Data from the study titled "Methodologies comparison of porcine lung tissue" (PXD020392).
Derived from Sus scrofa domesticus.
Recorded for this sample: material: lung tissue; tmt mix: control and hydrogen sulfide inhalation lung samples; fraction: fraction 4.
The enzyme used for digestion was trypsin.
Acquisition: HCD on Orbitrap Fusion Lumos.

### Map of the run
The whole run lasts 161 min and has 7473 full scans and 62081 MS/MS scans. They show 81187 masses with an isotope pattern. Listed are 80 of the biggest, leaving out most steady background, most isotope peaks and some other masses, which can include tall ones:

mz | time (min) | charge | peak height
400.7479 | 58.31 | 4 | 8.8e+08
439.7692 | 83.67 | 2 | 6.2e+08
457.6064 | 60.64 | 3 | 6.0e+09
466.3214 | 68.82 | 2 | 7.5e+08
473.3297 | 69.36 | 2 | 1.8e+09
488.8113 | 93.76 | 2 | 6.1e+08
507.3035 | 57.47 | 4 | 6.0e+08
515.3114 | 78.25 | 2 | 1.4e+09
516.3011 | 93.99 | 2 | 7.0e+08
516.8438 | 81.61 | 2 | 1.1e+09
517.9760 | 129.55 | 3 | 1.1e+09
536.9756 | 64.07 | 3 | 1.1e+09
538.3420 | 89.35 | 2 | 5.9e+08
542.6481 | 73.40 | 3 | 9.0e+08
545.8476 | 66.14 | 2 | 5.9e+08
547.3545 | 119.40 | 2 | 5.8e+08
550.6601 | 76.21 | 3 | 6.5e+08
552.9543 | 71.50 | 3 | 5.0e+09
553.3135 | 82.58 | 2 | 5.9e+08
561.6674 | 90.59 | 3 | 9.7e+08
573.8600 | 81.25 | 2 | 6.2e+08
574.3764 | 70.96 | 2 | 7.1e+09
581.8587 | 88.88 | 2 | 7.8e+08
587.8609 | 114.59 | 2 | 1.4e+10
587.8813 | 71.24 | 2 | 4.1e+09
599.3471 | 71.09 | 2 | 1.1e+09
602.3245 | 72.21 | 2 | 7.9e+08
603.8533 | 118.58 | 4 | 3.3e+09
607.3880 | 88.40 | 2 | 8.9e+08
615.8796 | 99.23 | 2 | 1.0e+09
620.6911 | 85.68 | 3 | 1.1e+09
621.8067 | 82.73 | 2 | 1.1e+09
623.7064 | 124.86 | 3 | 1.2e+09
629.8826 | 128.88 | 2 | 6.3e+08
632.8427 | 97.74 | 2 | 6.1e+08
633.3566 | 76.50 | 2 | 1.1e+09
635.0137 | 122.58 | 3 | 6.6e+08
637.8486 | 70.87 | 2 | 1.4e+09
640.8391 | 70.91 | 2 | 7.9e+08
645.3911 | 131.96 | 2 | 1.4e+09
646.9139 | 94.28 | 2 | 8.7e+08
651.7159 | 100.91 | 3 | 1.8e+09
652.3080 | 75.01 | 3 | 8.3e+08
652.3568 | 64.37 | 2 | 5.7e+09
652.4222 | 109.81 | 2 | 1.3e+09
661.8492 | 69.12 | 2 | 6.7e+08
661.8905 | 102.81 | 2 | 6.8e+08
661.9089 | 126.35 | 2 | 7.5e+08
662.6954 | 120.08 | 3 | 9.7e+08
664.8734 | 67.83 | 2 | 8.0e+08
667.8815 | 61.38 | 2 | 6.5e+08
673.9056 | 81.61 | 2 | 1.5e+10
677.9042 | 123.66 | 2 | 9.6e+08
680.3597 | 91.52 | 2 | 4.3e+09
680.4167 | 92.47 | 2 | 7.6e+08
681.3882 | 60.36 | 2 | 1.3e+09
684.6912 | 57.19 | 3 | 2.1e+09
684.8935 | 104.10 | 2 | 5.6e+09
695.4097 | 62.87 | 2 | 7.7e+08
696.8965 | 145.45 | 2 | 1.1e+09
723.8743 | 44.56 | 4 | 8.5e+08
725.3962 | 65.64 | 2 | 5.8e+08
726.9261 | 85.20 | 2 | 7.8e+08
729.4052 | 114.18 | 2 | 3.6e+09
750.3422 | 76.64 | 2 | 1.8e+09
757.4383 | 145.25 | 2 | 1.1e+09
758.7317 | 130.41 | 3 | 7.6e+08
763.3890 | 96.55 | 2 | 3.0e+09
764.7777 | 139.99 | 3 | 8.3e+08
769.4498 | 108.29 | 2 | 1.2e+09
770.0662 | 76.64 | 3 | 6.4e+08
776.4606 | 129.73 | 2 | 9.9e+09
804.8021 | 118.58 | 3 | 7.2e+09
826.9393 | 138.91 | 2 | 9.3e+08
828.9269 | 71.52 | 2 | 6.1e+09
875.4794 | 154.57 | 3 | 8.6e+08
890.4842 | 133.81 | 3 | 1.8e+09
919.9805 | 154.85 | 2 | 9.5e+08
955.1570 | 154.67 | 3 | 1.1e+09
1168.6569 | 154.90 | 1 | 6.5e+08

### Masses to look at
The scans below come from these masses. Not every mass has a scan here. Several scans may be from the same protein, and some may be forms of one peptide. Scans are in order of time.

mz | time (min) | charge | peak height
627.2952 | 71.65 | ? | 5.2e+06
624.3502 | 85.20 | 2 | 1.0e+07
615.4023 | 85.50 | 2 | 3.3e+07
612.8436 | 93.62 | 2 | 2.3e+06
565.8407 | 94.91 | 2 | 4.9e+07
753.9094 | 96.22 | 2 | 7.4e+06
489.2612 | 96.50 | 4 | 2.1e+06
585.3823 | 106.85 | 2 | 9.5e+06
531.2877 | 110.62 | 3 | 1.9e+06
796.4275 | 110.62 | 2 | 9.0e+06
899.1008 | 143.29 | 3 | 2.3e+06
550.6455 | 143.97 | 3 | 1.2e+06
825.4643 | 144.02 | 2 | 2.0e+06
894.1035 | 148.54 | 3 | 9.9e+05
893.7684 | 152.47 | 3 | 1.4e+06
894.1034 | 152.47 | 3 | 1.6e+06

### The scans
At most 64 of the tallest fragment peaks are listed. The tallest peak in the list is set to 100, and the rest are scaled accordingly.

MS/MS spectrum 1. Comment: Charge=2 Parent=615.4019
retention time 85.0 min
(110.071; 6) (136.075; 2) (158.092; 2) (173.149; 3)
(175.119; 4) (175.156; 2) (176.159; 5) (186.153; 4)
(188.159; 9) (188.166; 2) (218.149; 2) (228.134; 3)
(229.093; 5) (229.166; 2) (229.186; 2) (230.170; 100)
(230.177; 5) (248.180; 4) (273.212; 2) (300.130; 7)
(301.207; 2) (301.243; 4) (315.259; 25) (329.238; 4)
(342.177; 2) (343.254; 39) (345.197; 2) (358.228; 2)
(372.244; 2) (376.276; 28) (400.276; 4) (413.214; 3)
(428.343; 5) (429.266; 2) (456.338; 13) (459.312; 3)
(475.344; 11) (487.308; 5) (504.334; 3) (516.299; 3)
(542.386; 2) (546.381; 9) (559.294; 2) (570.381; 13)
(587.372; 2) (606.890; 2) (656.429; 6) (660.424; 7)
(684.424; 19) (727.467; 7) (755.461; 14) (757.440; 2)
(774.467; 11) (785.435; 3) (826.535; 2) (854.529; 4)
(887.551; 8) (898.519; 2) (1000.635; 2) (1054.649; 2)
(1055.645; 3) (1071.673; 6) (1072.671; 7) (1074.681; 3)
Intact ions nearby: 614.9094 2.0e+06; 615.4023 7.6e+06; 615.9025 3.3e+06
Assignment: (tmt)-LINNAVK(tmt) [confident, 99%]
From: AP-2 complex subunit alpha (A0A4X1VX58)
Assigned peaks: 376.276 (y1), 475.344 (y2), 546.381 (y3), 660.424 (y4), 774.467 (y5), 887.551 (y6), 343.254 (b1), 456.338 (b2), 570.381 (b3), 684.424 (b4), 755.461 (b5), 854.529 (b6), 757.440 (y5-NH3), 315.259 (a1), 428.343 (a2), 542.386 (a3), 656.429 (a4), 727.467 (a5), 826.535 (a6), 606.890 (p-NH3²⁺), 228.134 (internal IN), 229.093 (internal NN), 300.130 (internal NNA), 342.177 (internal INN), 413.214 (internal INNA), 230.170 (tag ion)

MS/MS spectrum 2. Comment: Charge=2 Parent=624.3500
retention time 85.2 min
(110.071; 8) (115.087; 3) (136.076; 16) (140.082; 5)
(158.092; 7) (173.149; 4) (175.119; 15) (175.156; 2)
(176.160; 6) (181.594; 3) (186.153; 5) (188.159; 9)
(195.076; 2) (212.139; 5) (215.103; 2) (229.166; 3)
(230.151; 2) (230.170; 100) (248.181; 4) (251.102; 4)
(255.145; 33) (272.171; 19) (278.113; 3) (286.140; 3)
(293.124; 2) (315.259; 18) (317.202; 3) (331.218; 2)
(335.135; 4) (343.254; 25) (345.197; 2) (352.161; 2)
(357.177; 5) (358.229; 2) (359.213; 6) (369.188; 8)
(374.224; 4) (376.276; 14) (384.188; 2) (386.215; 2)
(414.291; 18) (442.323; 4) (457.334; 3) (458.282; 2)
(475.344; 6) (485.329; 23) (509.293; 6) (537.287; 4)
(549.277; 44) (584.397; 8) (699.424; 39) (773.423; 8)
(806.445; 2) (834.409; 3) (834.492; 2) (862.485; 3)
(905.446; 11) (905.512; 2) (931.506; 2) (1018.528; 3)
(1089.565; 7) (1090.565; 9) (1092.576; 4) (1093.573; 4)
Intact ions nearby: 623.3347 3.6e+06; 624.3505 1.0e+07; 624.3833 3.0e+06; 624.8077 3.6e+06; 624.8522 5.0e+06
Assignment: (tmt)-IAAVDYNPR [confident, 99%]
From: Adhesion G protein-coupled receptor L2 (ADGRL2, A0A8D0VUI7)
Assigned peaks: 175.119 (y1), 272.171 (y2), 386.215 (y3), 549.277 (y4), 834.409 (y7), 905.446 (y8), 343.254 (b1), 414.291 (b2), 485.329 (b3), 584.397 (b4), 699.424 (b5), 862.485 (b6), 158.092 (y1-NH3), 255.145 (y2-NH3), 369.188 (y3-NH3), 315.259 (a1), 457.334 (a3), 834.492 (a6), 215.103 (internal VD), 278.113 (internal YN), 286.140 (internal AVD), 357.177 (internal AAVD), 136.076 (immonium Y), 230.170 (tag ion)

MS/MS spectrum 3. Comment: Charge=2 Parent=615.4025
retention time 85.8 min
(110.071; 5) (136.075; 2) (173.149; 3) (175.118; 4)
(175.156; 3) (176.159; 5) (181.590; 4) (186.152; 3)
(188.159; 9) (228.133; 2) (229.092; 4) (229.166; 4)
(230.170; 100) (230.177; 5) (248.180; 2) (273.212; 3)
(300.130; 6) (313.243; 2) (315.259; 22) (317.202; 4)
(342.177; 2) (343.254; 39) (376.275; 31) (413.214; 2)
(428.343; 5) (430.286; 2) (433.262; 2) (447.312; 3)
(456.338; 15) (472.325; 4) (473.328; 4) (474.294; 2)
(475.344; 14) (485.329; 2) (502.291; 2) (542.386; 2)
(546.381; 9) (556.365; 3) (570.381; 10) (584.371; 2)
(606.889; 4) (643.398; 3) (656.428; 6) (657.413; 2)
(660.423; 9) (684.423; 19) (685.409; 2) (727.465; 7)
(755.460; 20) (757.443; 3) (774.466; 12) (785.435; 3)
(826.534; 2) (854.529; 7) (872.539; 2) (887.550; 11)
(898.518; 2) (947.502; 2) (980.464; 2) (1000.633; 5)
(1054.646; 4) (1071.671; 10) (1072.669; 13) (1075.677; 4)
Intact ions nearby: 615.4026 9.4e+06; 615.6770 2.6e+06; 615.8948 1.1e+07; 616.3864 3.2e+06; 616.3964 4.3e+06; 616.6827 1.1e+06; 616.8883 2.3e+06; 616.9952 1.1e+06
Same precursor as scan 1. Recurring here: scan 1's b5, b6, y1, y2, y3, y4, y5 and y6.
Assignment: (tmt)-LINNAVK(tmt) [confident, 99%]
From: AP-2 complex subunit alpha (A0A4X1VX58)
Assigned peaks: 376.275 (y1), 475.344 (y2), 546.381 (y3), 660.423 (y4), 774.466 (y5), 887.550 (y6), 343.254 (b1), 456.338 (b2), 570.381 (b3), 684.423 (b4), 755.460 (b5), 854.529 (b6), 643.398 (y4-NH3), 757.443 (y5-NH3), 315.259 (a1), 428.343 (a2), 542.386 (a3), 656.428 (a4), 727.465 (a5), 826.534 (a6), 606.889 (p-NH3²⁺), 228.133 (internal IN), 229.092 (internal NN), 300.130 (internal NNA), 342.177 (internal INN), 413.214 (internal INNA), 230.170 (tag ion)

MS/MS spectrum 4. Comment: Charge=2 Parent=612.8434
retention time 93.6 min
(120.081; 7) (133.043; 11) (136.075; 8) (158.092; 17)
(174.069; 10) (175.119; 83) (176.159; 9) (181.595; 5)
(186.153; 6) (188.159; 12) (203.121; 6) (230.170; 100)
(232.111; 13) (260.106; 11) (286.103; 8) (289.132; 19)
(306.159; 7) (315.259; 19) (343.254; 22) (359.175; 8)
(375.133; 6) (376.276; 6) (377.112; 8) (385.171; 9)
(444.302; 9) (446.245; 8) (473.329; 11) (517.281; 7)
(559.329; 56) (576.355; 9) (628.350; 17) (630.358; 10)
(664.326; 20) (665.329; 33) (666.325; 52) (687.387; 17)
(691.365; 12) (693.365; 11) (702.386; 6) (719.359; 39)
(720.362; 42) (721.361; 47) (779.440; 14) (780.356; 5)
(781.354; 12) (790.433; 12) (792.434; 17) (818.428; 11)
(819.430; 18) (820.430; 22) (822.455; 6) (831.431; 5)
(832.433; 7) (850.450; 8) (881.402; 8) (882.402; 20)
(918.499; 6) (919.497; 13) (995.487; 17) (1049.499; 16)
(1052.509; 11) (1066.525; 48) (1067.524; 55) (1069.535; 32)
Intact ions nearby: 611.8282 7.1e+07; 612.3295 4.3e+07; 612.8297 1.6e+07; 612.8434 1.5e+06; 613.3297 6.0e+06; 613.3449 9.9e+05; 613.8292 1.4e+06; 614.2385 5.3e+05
Assignment: no peptide assigned

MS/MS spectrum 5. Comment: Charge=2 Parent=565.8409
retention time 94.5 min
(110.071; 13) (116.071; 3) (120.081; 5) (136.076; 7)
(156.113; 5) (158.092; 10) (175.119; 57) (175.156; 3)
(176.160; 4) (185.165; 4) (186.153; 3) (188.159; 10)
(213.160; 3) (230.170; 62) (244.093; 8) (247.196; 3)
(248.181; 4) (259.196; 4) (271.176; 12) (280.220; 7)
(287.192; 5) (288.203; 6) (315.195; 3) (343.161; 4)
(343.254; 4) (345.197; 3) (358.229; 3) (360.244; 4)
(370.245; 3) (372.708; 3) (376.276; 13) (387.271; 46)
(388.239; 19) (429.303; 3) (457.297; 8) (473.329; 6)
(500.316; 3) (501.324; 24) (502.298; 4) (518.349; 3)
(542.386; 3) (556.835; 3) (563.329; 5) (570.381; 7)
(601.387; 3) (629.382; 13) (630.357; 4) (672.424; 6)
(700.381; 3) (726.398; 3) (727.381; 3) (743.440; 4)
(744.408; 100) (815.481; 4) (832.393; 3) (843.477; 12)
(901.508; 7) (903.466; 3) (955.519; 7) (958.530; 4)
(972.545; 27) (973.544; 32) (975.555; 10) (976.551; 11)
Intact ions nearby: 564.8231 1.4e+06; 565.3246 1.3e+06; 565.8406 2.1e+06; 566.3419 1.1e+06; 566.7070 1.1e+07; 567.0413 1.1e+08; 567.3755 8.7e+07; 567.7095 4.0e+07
Assignment: (tmt)-GTIQDVLR [confident, 99%]
From: AP-2 complex subunit alpha (A0A4X1VX58)
Assigned peaks: 175.119 (y1), 288.203 (y2), 387.271 (y3), 502.298 (y4), 630.357 (y5), 743.440 (y6), 287.192 (b1), 388.239 (b2), 501.324 (b3), 629.382 (b4), 744.408 (b5), 843.477 (b6), 158.092 (y1-NH3), 271.176 (y2-NH3), 370.245 (y3-NH3), 726.398 (b5-H2O), 727.381 (b5-NH3), 259.196 (a1), 360.244 (a2), 473.329 (a3), 601.387 (a4), 815.481 (a6), 556.835 (p-H2O²⁺), 185.165 (internal VL-CO), 213.160 (internal VL), 244.093 (internal QD), 343.161 (internal QDV), 230.170 (tag ion)

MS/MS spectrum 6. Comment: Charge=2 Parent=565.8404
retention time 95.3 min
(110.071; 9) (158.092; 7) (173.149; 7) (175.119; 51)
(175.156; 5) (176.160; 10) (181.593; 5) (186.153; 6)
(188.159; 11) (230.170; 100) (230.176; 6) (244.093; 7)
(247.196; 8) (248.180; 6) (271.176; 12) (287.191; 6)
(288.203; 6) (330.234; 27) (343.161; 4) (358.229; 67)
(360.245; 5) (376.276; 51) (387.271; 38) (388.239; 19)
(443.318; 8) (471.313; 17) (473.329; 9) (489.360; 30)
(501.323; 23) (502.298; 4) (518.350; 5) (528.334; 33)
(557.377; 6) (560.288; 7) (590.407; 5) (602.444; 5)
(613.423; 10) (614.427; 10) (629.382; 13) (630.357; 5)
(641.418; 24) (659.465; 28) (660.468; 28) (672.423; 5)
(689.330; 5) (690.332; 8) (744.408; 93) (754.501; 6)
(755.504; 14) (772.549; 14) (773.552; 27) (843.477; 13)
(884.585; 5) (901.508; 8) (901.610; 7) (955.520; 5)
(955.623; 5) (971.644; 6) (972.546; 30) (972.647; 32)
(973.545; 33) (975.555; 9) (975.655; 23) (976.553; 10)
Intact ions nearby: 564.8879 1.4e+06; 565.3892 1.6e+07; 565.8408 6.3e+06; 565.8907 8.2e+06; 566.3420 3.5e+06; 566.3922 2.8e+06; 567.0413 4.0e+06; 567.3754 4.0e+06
Same precursor as scan 5. Recurring here: that scan's b4, b5, b6, y1, y2, y3, y4 and y5.
Assignment: (tmt)-GTIQDVLR [confident, 99%]
From: AP-2 complex subunit alpha (A0A4X1VX58)
Assigned peaks: 175.119 (y1), 288.203 (y2), 387.271 (y3), 502.298 (y4), 630.357 (y5), 287.191 (b1), 388.239 (b2), 501.323 (b3), 629.382 (b4), 744.408 (b5), 843.477 (b6), 158.092 (y1-NH3), 271.176 (y2-NH3), 360.245 (a2), 473.329 (a3), 343.161 (internal QDV), 230.170 (tag ion)

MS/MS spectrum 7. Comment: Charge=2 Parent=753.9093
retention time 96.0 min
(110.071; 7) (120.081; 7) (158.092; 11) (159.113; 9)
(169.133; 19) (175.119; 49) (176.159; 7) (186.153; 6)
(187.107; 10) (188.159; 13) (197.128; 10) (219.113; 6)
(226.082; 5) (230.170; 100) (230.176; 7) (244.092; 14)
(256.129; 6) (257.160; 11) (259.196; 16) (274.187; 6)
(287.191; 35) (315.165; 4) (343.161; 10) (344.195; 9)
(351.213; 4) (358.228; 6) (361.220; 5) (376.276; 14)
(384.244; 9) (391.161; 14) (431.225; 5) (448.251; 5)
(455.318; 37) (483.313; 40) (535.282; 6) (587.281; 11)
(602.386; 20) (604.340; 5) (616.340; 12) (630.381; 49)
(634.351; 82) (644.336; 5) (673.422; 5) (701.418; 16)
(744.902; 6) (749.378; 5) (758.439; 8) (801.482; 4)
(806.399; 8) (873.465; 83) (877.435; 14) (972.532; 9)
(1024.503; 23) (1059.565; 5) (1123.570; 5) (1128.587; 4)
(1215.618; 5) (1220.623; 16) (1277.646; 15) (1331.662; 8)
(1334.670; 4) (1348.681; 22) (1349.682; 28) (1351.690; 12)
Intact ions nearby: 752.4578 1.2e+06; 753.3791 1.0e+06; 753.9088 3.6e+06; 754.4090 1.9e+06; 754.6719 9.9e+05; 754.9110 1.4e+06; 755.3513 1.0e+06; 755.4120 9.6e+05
Assignment: (tmt)-GPVFAGDVSSSVR [confident, 99%]
From: Adhesion G protein-coupled receptor L2 (ADGRL2, A0A8D0VUI7)
Assigned peaks: 175.119 (y1), 274.187 (y2), 361.220 (y3), 448.251 (y4), 535.282 (y5), 634.351 (y6), 749.378 (y7), 806.399 (y8), 877.435 (y9), 1024.503 (y10), 1123.570 (y11), 1220.623 (y12), 287.191 (b1), 384.244 (b2), 483.313 (b3), 630.381 (b4), 701.418 (b5), 758.439 (b6), 873.465 (b7), 972.532 (b8), 1059.565 (b9), 158.092 (y1-NH3), 257.160 (y2-NH3), 344.195 (y3-NH3), 431.225 (y4-NH3), 616.340 (y6-H2O), 1128.587 (b10-H2O), 1215.618 (b11-H2O), 259.196 (a1), 455.318 (a3), 602.386 (a4), 673.422 (a5), 744.902 (p-H2O²⁺), 159.113 (internal VS-CO), 169.133 (internal PV-CO), 187.107 (internal VS), 197.128 (internal PV), 219.113 (internal FA), 244.092 (internal AGD), 343.161 (internal AGDV), 391.161 (internal FAGD), 587.281 (internal PVFAGD), 120.081 (immonium F), 230.170 (tag ion)

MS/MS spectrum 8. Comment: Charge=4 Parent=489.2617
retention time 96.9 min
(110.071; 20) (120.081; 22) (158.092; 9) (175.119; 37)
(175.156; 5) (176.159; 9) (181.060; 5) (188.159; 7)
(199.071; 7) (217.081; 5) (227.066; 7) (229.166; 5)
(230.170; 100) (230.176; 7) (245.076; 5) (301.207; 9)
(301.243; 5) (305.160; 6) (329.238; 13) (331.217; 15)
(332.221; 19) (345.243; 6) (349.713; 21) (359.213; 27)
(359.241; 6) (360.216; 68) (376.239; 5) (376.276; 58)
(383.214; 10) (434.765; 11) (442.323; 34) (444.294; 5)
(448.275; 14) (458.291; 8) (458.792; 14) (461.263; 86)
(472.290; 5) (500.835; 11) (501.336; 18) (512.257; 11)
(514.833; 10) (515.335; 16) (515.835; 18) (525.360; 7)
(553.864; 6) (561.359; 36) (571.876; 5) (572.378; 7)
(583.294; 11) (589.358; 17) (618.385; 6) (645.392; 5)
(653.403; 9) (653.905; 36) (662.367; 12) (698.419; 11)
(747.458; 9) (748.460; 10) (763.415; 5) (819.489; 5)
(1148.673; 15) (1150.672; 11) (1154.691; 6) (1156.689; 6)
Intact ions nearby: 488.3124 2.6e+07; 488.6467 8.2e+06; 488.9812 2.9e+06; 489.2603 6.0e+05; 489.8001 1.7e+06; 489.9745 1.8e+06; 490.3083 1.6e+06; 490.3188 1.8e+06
Assignment: (tmt)-AFLHLGQNNFAEAHR [confident, 99%]
From: Trafficking protein particle complex subunit 12 (TRAPPC12, A0A8D0U001)
Assigned peaks: 175.119 (y1), 383.214 (y3), 512.257 (y4), 583.294 (y5), 301.207 (b1), 448.275 (b2), 561.359 (b3), 698.419 (b4), 349.713 (b4²⁺), 434.765 (b6²⁺), 158.092 (y1-NH3), 110.071 (immonium H), 120.081 (immonium F), 230.170 (tag ion)

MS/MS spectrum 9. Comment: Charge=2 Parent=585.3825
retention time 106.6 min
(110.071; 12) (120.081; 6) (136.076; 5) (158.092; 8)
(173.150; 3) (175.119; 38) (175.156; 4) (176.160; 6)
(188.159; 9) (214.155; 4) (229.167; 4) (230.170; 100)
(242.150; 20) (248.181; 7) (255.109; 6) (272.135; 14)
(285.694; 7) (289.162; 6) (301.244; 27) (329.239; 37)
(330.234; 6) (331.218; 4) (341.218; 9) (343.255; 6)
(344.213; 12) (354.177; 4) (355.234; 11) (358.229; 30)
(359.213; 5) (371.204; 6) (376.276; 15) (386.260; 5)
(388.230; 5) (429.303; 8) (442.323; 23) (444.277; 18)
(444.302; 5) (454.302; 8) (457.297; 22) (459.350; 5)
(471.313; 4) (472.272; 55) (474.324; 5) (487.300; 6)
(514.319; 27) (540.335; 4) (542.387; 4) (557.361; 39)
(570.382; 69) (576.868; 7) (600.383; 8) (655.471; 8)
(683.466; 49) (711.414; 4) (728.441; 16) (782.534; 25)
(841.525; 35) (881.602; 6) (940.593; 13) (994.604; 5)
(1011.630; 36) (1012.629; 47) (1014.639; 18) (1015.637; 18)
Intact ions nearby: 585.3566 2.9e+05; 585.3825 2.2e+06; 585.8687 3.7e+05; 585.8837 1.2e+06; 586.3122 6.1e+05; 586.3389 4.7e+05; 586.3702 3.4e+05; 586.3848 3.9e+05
Assignment: (tmt)-VIQIVVNR [confident, 99%]
From: AP-2 complex subunit alpha (A0A4X1VX58)
Assigned peaks: 175.119 (y1), 289.162 (y2), 388.230 (y3), 487.300 (y4), 600.383 (y5), 728.441 (y6), 841.525 (y7), 329.239 (b1), 442.323 (b2), 570.382 (b3), 683.466 (b4), 782.534 (b5), 881.602 (b6), 158.092 (y1-NH3), 272.135 (y2-NH3), 371.204 (y3-NH3), 711.414 (y6-NH3), 301.244 (a1), 542.387 (a3), 655.471 (a4), 576.868 (p-NH3²⁺), 341.218 (internal QIV), 355.234 (internal IQI), 454.302 (internal IQIV), 230.170 (tag ion)

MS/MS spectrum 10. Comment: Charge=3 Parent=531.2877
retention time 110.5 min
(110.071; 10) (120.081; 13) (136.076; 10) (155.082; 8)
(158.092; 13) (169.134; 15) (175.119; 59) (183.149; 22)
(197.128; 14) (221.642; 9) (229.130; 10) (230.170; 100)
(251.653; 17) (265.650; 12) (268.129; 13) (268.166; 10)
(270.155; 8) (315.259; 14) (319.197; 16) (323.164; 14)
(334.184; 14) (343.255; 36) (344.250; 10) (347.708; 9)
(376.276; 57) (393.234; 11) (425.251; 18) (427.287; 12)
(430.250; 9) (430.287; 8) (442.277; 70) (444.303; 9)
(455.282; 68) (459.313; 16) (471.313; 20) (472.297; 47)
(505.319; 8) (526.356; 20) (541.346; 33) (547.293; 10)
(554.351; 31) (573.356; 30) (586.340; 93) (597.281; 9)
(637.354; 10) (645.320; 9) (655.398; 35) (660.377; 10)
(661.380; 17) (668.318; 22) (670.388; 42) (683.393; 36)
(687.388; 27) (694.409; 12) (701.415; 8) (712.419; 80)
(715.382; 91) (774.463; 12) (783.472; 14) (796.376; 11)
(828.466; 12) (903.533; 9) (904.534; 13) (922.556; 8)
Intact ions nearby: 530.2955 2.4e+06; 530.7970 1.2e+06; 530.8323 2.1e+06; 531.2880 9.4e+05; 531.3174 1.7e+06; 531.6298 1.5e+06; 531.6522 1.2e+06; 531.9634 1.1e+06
Assignment: (tmt)-LEPNLQAQMYR [confident, 98%]
From: AP-2 complex subunit alpha (A0A4X1VX58)
Assigned peaks: 175.119 (y1), 597.281 (y4), 668.318 (y5), 796.376 (y6), 343.255 (b1), 472.297 (b2), 683.393 (b4), 158.092 (y1-NH3), 315.259 (a1), 444.303 (a2), 655.398 (a4), 136.076 (immonium Y), 230.170 (tag ion)

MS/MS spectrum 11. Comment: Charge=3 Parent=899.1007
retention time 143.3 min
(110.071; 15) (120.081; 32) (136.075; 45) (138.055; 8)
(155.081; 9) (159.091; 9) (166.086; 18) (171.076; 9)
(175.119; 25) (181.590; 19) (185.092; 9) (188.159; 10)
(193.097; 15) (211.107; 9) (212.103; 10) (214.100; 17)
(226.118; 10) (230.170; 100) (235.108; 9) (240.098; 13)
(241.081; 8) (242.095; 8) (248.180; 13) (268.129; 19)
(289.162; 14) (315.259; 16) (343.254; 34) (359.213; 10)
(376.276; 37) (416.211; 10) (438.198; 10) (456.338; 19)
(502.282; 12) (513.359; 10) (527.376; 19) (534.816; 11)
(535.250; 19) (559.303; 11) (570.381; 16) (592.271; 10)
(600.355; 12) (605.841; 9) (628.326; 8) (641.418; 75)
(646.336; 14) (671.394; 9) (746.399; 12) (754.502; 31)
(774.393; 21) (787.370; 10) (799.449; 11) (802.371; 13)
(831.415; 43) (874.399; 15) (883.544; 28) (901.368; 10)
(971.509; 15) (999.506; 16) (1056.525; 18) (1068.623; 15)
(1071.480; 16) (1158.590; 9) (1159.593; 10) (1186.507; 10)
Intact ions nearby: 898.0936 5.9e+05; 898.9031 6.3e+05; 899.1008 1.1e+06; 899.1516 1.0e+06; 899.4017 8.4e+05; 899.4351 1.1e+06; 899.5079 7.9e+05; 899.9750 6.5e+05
Assignment: (tmt)-ILANLEQGLAEDGGM(ox)SSM(ox)AQENR [fairly confident, 90%]
From: Trafficking protein particle complex subunit 12 (TRAPPC12, A0A8D0U001)
Assigned peaks: 175.119 (y1), 289.162 (y2), 343.254 (b1), 456.338 (b2), 527.376 (b3), 641.418 (b4), 754.502 (b5), 883.544 (b6), 1068.623 (b8), 787.370 (y7-CH4SO), 874.399 (y8-CH4SO), 315.259 (a1), 230.170 (tag ion)

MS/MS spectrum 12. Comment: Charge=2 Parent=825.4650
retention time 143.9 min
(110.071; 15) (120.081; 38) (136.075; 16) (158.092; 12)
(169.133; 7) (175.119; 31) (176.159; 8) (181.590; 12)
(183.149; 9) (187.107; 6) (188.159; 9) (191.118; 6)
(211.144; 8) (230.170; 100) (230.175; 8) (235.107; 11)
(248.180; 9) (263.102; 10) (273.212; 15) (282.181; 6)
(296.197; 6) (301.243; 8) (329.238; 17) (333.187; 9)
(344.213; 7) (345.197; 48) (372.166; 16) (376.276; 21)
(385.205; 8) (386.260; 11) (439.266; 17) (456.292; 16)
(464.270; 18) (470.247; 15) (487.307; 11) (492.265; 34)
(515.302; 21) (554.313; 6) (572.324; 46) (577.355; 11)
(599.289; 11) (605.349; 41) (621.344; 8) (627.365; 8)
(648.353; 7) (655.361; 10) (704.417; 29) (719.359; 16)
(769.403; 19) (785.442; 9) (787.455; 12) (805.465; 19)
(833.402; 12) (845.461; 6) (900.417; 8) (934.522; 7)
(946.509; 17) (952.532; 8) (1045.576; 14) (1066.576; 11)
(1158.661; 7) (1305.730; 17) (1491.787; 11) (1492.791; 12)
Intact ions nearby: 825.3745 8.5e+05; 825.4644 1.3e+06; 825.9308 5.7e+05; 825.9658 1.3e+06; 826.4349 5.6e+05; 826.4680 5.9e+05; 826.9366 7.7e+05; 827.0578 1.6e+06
Assignment: (tmt)-DFLVTFNQPLAR [confident, 99%]
From: Receptor-type tyrosine-protein phosphatase epsilon (PTPRE, A0A8D1THZ7)
Assigned peaks: 175.119 (y1), 456.292 (y4), 845.461 (y7), 946.509 (y8), 1045.576 (y9), 1158.661 (y10), 1305.730 (y11), 345.197 (b1), 492.265 (b2), 605.349 (b3), 704.417 (b4), 805.465 (b5), 952.532 (b6), 1066.576 (b7), 158.092 (y1-NH3), 439.266 (y4-NH3), 787.455 (b5-H2O), 934.522 (b6-H2O), 464.270 (a2), 577.355 (a3), 183.149 (internal PL-CO), 211.144 (internal PL), 282.181 (internal PLA), 120.081 (immonium F), 230.170 (tag ion)

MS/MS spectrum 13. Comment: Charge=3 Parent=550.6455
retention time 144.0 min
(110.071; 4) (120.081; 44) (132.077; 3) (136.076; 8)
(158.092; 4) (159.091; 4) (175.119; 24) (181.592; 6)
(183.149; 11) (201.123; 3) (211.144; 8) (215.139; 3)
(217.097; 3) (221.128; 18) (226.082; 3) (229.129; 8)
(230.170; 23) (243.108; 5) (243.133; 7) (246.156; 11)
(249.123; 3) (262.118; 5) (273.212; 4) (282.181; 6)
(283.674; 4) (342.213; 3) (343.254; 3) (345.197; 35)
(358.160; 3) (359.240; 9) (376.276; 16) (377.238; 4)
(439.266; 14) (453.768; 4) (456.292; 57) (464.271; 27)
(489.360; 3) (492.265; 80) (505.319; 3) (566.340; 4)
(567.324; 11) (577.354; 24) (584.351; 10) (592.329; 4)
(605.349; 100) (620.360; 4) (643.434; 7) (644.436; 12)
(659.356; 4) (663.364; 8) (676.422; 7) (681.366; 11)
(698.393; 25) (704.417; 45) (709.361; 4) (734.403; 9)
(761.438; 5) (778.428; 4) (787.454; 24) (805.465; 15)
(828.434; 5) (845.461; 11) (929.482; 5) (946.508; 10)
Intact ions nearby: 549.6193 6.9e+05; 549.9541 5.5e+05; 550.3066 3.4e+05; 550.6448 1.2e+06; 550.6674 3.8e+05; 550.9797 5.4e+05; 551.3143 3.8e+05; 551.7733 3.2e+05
Same neutral mass as scan 12, at another charge and at about the same time. Recurring here: scan 12's b2, b3, b4, b5, y1, y4, y7 and y8.
Assignment: (tmt)-DFLVTFNQPLAR [confident, 99%]
From: Receptor-type tyrosine-protein phosphatase epsilon (PTPRE, A0A8D1THZ7)
Assigned peaks: 175.119 (y1), 246.156 (y2), 359.240 (y3), 456.292 (y4), 584.351 (y5), 698.393 (y6), 845.461 (y7), 946.508 (y8), 345.197 (b1), 492.265 (b2), 605.349 (b3), 704.417 (b4), 805.465 (b5), 158.092 (y1-NH3), 229.129 (y2-NH3), 342.213 (y3-NH3), 439.266 (y4-NH3), 567.324 (y5-NH3), 681.366 (y6-NH3), 828.434 (y7-NH3), 929.482 (y8-NH3), 787.454 (b5-H2O), 464.271 (a2), 577.354 (a3), 676.422 (a4), 183.149 (internal PL-CO), 201.123 (internal VT), 211.144 (internal PL), 221.128 (internal TF-CO), 243.108 (internal NQ), 249.123 (internal TF), 262.118 (internal FN), 282.181 (internal PLA), 120.081 (immonium F), 230.170 (tag ion)

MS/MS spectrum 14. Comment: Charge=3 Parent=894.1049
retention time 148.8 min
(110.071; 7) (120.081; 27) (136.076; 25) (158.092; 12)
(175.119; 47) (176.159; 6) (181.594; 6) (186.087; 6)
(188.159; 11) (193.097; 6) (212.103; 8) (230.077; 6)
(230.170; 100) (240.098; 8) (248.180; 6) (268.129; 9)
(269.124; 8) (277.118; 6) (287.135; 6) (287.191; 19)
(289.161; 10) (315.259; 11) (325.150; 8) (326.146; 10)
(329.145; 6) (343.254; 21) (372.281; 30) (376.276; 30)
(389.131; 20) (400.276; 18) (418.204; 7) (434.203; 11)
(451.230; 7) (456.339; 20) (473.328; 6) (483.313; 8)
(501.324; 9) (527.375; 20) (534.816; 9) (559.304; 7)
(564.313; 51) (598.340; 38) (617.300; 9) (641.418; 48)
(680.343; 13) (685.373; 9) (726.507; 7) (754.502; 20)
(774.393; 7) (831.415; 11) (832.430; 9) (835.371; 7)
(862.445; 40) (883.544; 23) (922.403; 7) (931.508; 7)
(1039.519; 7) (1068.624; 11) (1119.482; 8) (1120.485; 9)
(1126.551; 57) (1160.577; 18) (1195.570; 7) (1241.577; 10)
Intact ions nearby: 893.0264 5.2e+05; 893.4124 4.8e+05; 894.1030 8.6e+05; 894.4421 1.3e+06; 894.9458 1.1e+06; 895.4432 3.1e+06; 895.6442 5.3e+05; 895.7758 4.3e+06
Assignment: (tmt)-ILANLEQGLAEDGGM(ox)SSMAQENR selected as M+1 [confident, 98%]
From: Trafficking protein particle complex subunit 12 (TRAPPC12, A0A8D0U001)
Assigned peaks: 175.119 (y1), 289.161 (y2), 418.204 (y3), 617.300 (y5), 835.371 (y7), 922.403 (y8), 343.254 (b1), 456.339 (b2), 527.375 (b3), 641.418 (b4), 754.502 (b5), 883.544 (b6), 1068.624 (b8), 158.092 (y1-NH3), 1119.482 (y11-CH4SO), 315.259 (a1), 726.507 (a5), 230.077 (internal DGG), 329.145 (internal AQE), 230.170 (tag ion), 1120.485 (y11-CH4SO 13C)

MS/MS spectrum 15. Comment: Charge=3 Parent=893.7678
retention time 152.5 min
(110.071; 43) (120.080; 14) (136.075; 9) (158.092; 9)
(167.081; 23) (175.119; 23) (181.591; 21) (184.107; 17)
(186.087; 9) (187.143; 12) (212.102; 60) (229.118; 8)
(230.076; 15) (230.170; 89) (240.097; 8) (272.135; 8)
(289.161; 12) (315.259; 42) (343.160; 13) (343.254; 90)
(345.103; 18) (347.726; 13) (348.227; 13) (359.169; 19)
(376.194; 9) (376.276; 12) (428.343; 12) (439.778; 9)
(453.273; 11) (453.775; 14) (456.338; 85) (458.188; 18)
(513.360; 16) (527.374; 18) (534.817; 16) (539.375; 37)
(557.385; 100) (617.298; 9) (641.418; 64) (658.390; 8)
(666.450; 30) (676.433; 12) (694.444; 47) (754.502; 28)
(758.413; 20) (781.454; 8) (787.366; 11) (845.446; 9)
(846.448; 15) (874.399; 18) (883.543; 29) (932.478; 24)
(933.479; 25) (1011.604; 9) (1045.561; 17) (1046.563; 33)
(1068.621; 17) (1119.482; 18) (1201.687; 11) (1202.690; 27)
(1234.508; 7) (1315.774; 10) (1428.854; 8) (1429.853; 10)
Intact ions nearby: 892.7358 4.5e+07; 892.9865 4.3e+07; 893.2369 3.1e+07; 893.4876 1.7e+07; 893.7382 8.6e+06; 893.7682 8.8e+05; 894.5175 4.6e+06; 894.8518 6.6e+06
Against scan 11, this peptide measures about 16.00 Da lighter. The peaks in common include scan 11's b2, b3, b4, b5, b6, b8, y1 and y2.
Assignment: (tmt)-ILANLEQGLAEDGGMSSM(ox)AQENR [tentative, 50%] / (tmt)-ILANLEQGLAEDGGM(ox)SSMAQENR [tentative, 45%]
The fragments leave the site open.
From: Trafficking protein particle complex subunit 12 (TRAPPC12, A0A8D0U001)
Assigned peaks for the first candidate: 175.119 (y1), 289.161 (y2), 617.298 (y5), 343.254 (b1), 456.338 (b2), 527.374 (b3), 641.418 (b4), 754.502 (b5), 883.543 (b6), 1011.604 (b7), 1068.621 (b8), 158.092 (y1-NH3), 272.135 (y2-NH3), 787.366 (y7-CH4SO), 874.399 (y8-CH4SO), 1119.482 (y11-CH4SO), 1234.508 (y12-CH4SO), 315.259 (a1), 428.343 (a2), 230.076 (internal DGG), 230.170 (tag ion)

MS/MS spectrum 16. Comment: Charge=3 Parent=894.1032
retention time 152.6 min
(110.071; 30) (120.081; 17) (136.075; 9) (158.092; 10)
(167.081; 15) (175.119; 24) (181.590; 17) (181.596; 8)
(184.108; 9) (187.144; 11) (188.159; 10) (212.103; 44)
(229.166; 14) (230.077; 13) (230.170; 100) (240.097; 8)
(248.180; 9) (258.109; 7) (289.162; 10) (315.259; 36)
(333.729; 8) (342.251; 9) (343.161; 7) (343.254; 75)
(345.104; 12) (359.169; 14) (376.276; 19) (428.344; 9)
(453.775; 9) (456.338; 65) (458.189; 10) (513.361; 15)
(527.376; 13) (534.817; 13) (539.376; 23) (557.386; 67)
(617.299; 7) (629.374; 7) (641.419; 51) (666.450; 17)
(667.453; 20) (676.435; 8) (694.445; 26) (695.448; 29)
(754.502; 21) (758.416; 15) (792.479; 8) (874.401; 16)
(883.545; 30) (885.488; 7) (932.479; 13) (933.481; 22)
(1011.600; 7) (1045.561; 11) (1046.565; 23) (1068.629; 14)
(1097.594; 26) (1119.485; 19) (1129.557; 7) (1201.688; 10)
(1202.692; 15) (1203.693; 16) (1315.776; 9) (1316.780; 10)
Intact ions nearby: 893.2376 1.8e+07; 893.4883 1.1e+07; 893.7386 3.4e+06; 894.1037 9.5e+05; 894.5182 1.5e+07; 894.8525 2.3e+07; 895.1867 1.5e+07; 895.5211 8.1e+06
Assignment: (tmt)-ILANLEQGLAEDGGMSSM(ox)AQENR selected as M+1 [tentative, 55%] / (tmt)-ILANLEQGLAEDGGM(ox)SSMAQENR selected as M+1 [tentative, 45%]
The fragments leave the site open.
From: Trafficking protein particle complex subunit 12 (TRAPPC12, A0A8D0U001)
Assigned peaks for the first candidate: 175.119 (y1), 289.162 (y2), 617.299 (y5), 343.254 (b1), 456.338 (b2), 527.376 (b3), 641.419 (b4), 754.502 (b5), 883.545 (b6), 1011.600 (b7), 1068.629 (b8), 158.092 (y1-NH3), 874.401 (y8-CH4SO), 1119.485 (y11-CH4SO), 315.259 (a1), 428.344 (a2), 230.077 (internal DGG), 230.170 (tag ion)

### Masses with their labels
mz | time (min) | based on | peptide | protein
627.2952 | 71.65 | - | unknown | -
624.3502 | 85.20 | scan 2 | (tmt)-IAAVDYNPR | ADGRL2
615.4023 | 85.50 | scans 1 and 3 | (tmt)-LINNAVK(tmt) | AP-2 complex subunit alpha (A0A4X1VX58)
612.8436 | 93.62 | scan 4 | unknown | -
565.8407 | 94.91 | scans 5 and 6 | (tmt)-GTIQDVLR | AP-2 complex subunit alpha (A0A4X1VX58)
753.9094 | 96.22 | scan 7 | (tmt)-GPVFAGDVSSSVR | ADGRL2
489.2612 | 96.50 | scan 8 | (tmt)-AFLHLGQNNFAEAHR | TRAPPC12
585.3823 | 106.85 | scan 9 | (tmt)-VIQIVVNR | AP-2 complex subunit alpha (A0A4X1VX58)
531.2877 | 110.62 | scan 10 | (tmt)-LEPNLQAQMYR | AP-2 complex subunit alpha (A0A4X1VX58)
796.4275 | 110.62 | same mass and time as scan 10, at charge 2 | (tmt)-LEPNLQAQMYR | AP-2 complex subunit alpha (A0A4X1VX58)
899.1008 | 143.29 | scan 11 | (tmt)-ILANLEQGLAEDGGM(ox)SSM(ox)AQENR | TRAPPC12
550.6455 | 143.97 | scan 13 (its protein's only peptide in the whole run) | (tmt)-DFLVTFNQPLAR | PTPRE (rests on one peptide)
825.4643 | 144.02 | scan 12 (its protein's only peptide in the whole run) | (tmt)-DFLVTFNQPLAR | PTPRE (rests on one peptide)
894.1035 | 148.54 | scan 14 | (tmt)-ILANLEQGLAEDGGM(ox)SSMAQENR selected as M+1 | TRAPPC12
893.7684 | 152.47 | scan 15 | (tmt)-ILANLEQGLAEDGGMSSM(ox)AQENR (site uncertain) | TRAPPC12
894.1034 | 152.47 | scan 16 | (tmt)-ILANLEQGLAEDGGMSSM(ox)AQENR selected as M+1 (site uncertain) | TRAPPC12

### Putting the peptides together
- Scans 1, 3, 5, 6, 9 and 10: 4 peptides of AP-2 complex subunit alpha (A0A4X1VX58). These scans cover residues 111-117, 465-472, 557-564 and 910-920 of its 970 residues.
- Scans 2 and 7: 2 peptides of Adhesion G protein-coupled receptor L2 (ADGRL2, A0A8D0VUI7). These scans cover residues 370-378 and 557-569 of its 1488 residues.
- Scans 8, 11, 14, 15 and 16: 2 peptides of Trafficking protein particle complex subunit 12 (TRAPPC12, A0A8D0U001). These scans cover residues 549-571 and 665-679 of its 773 residues.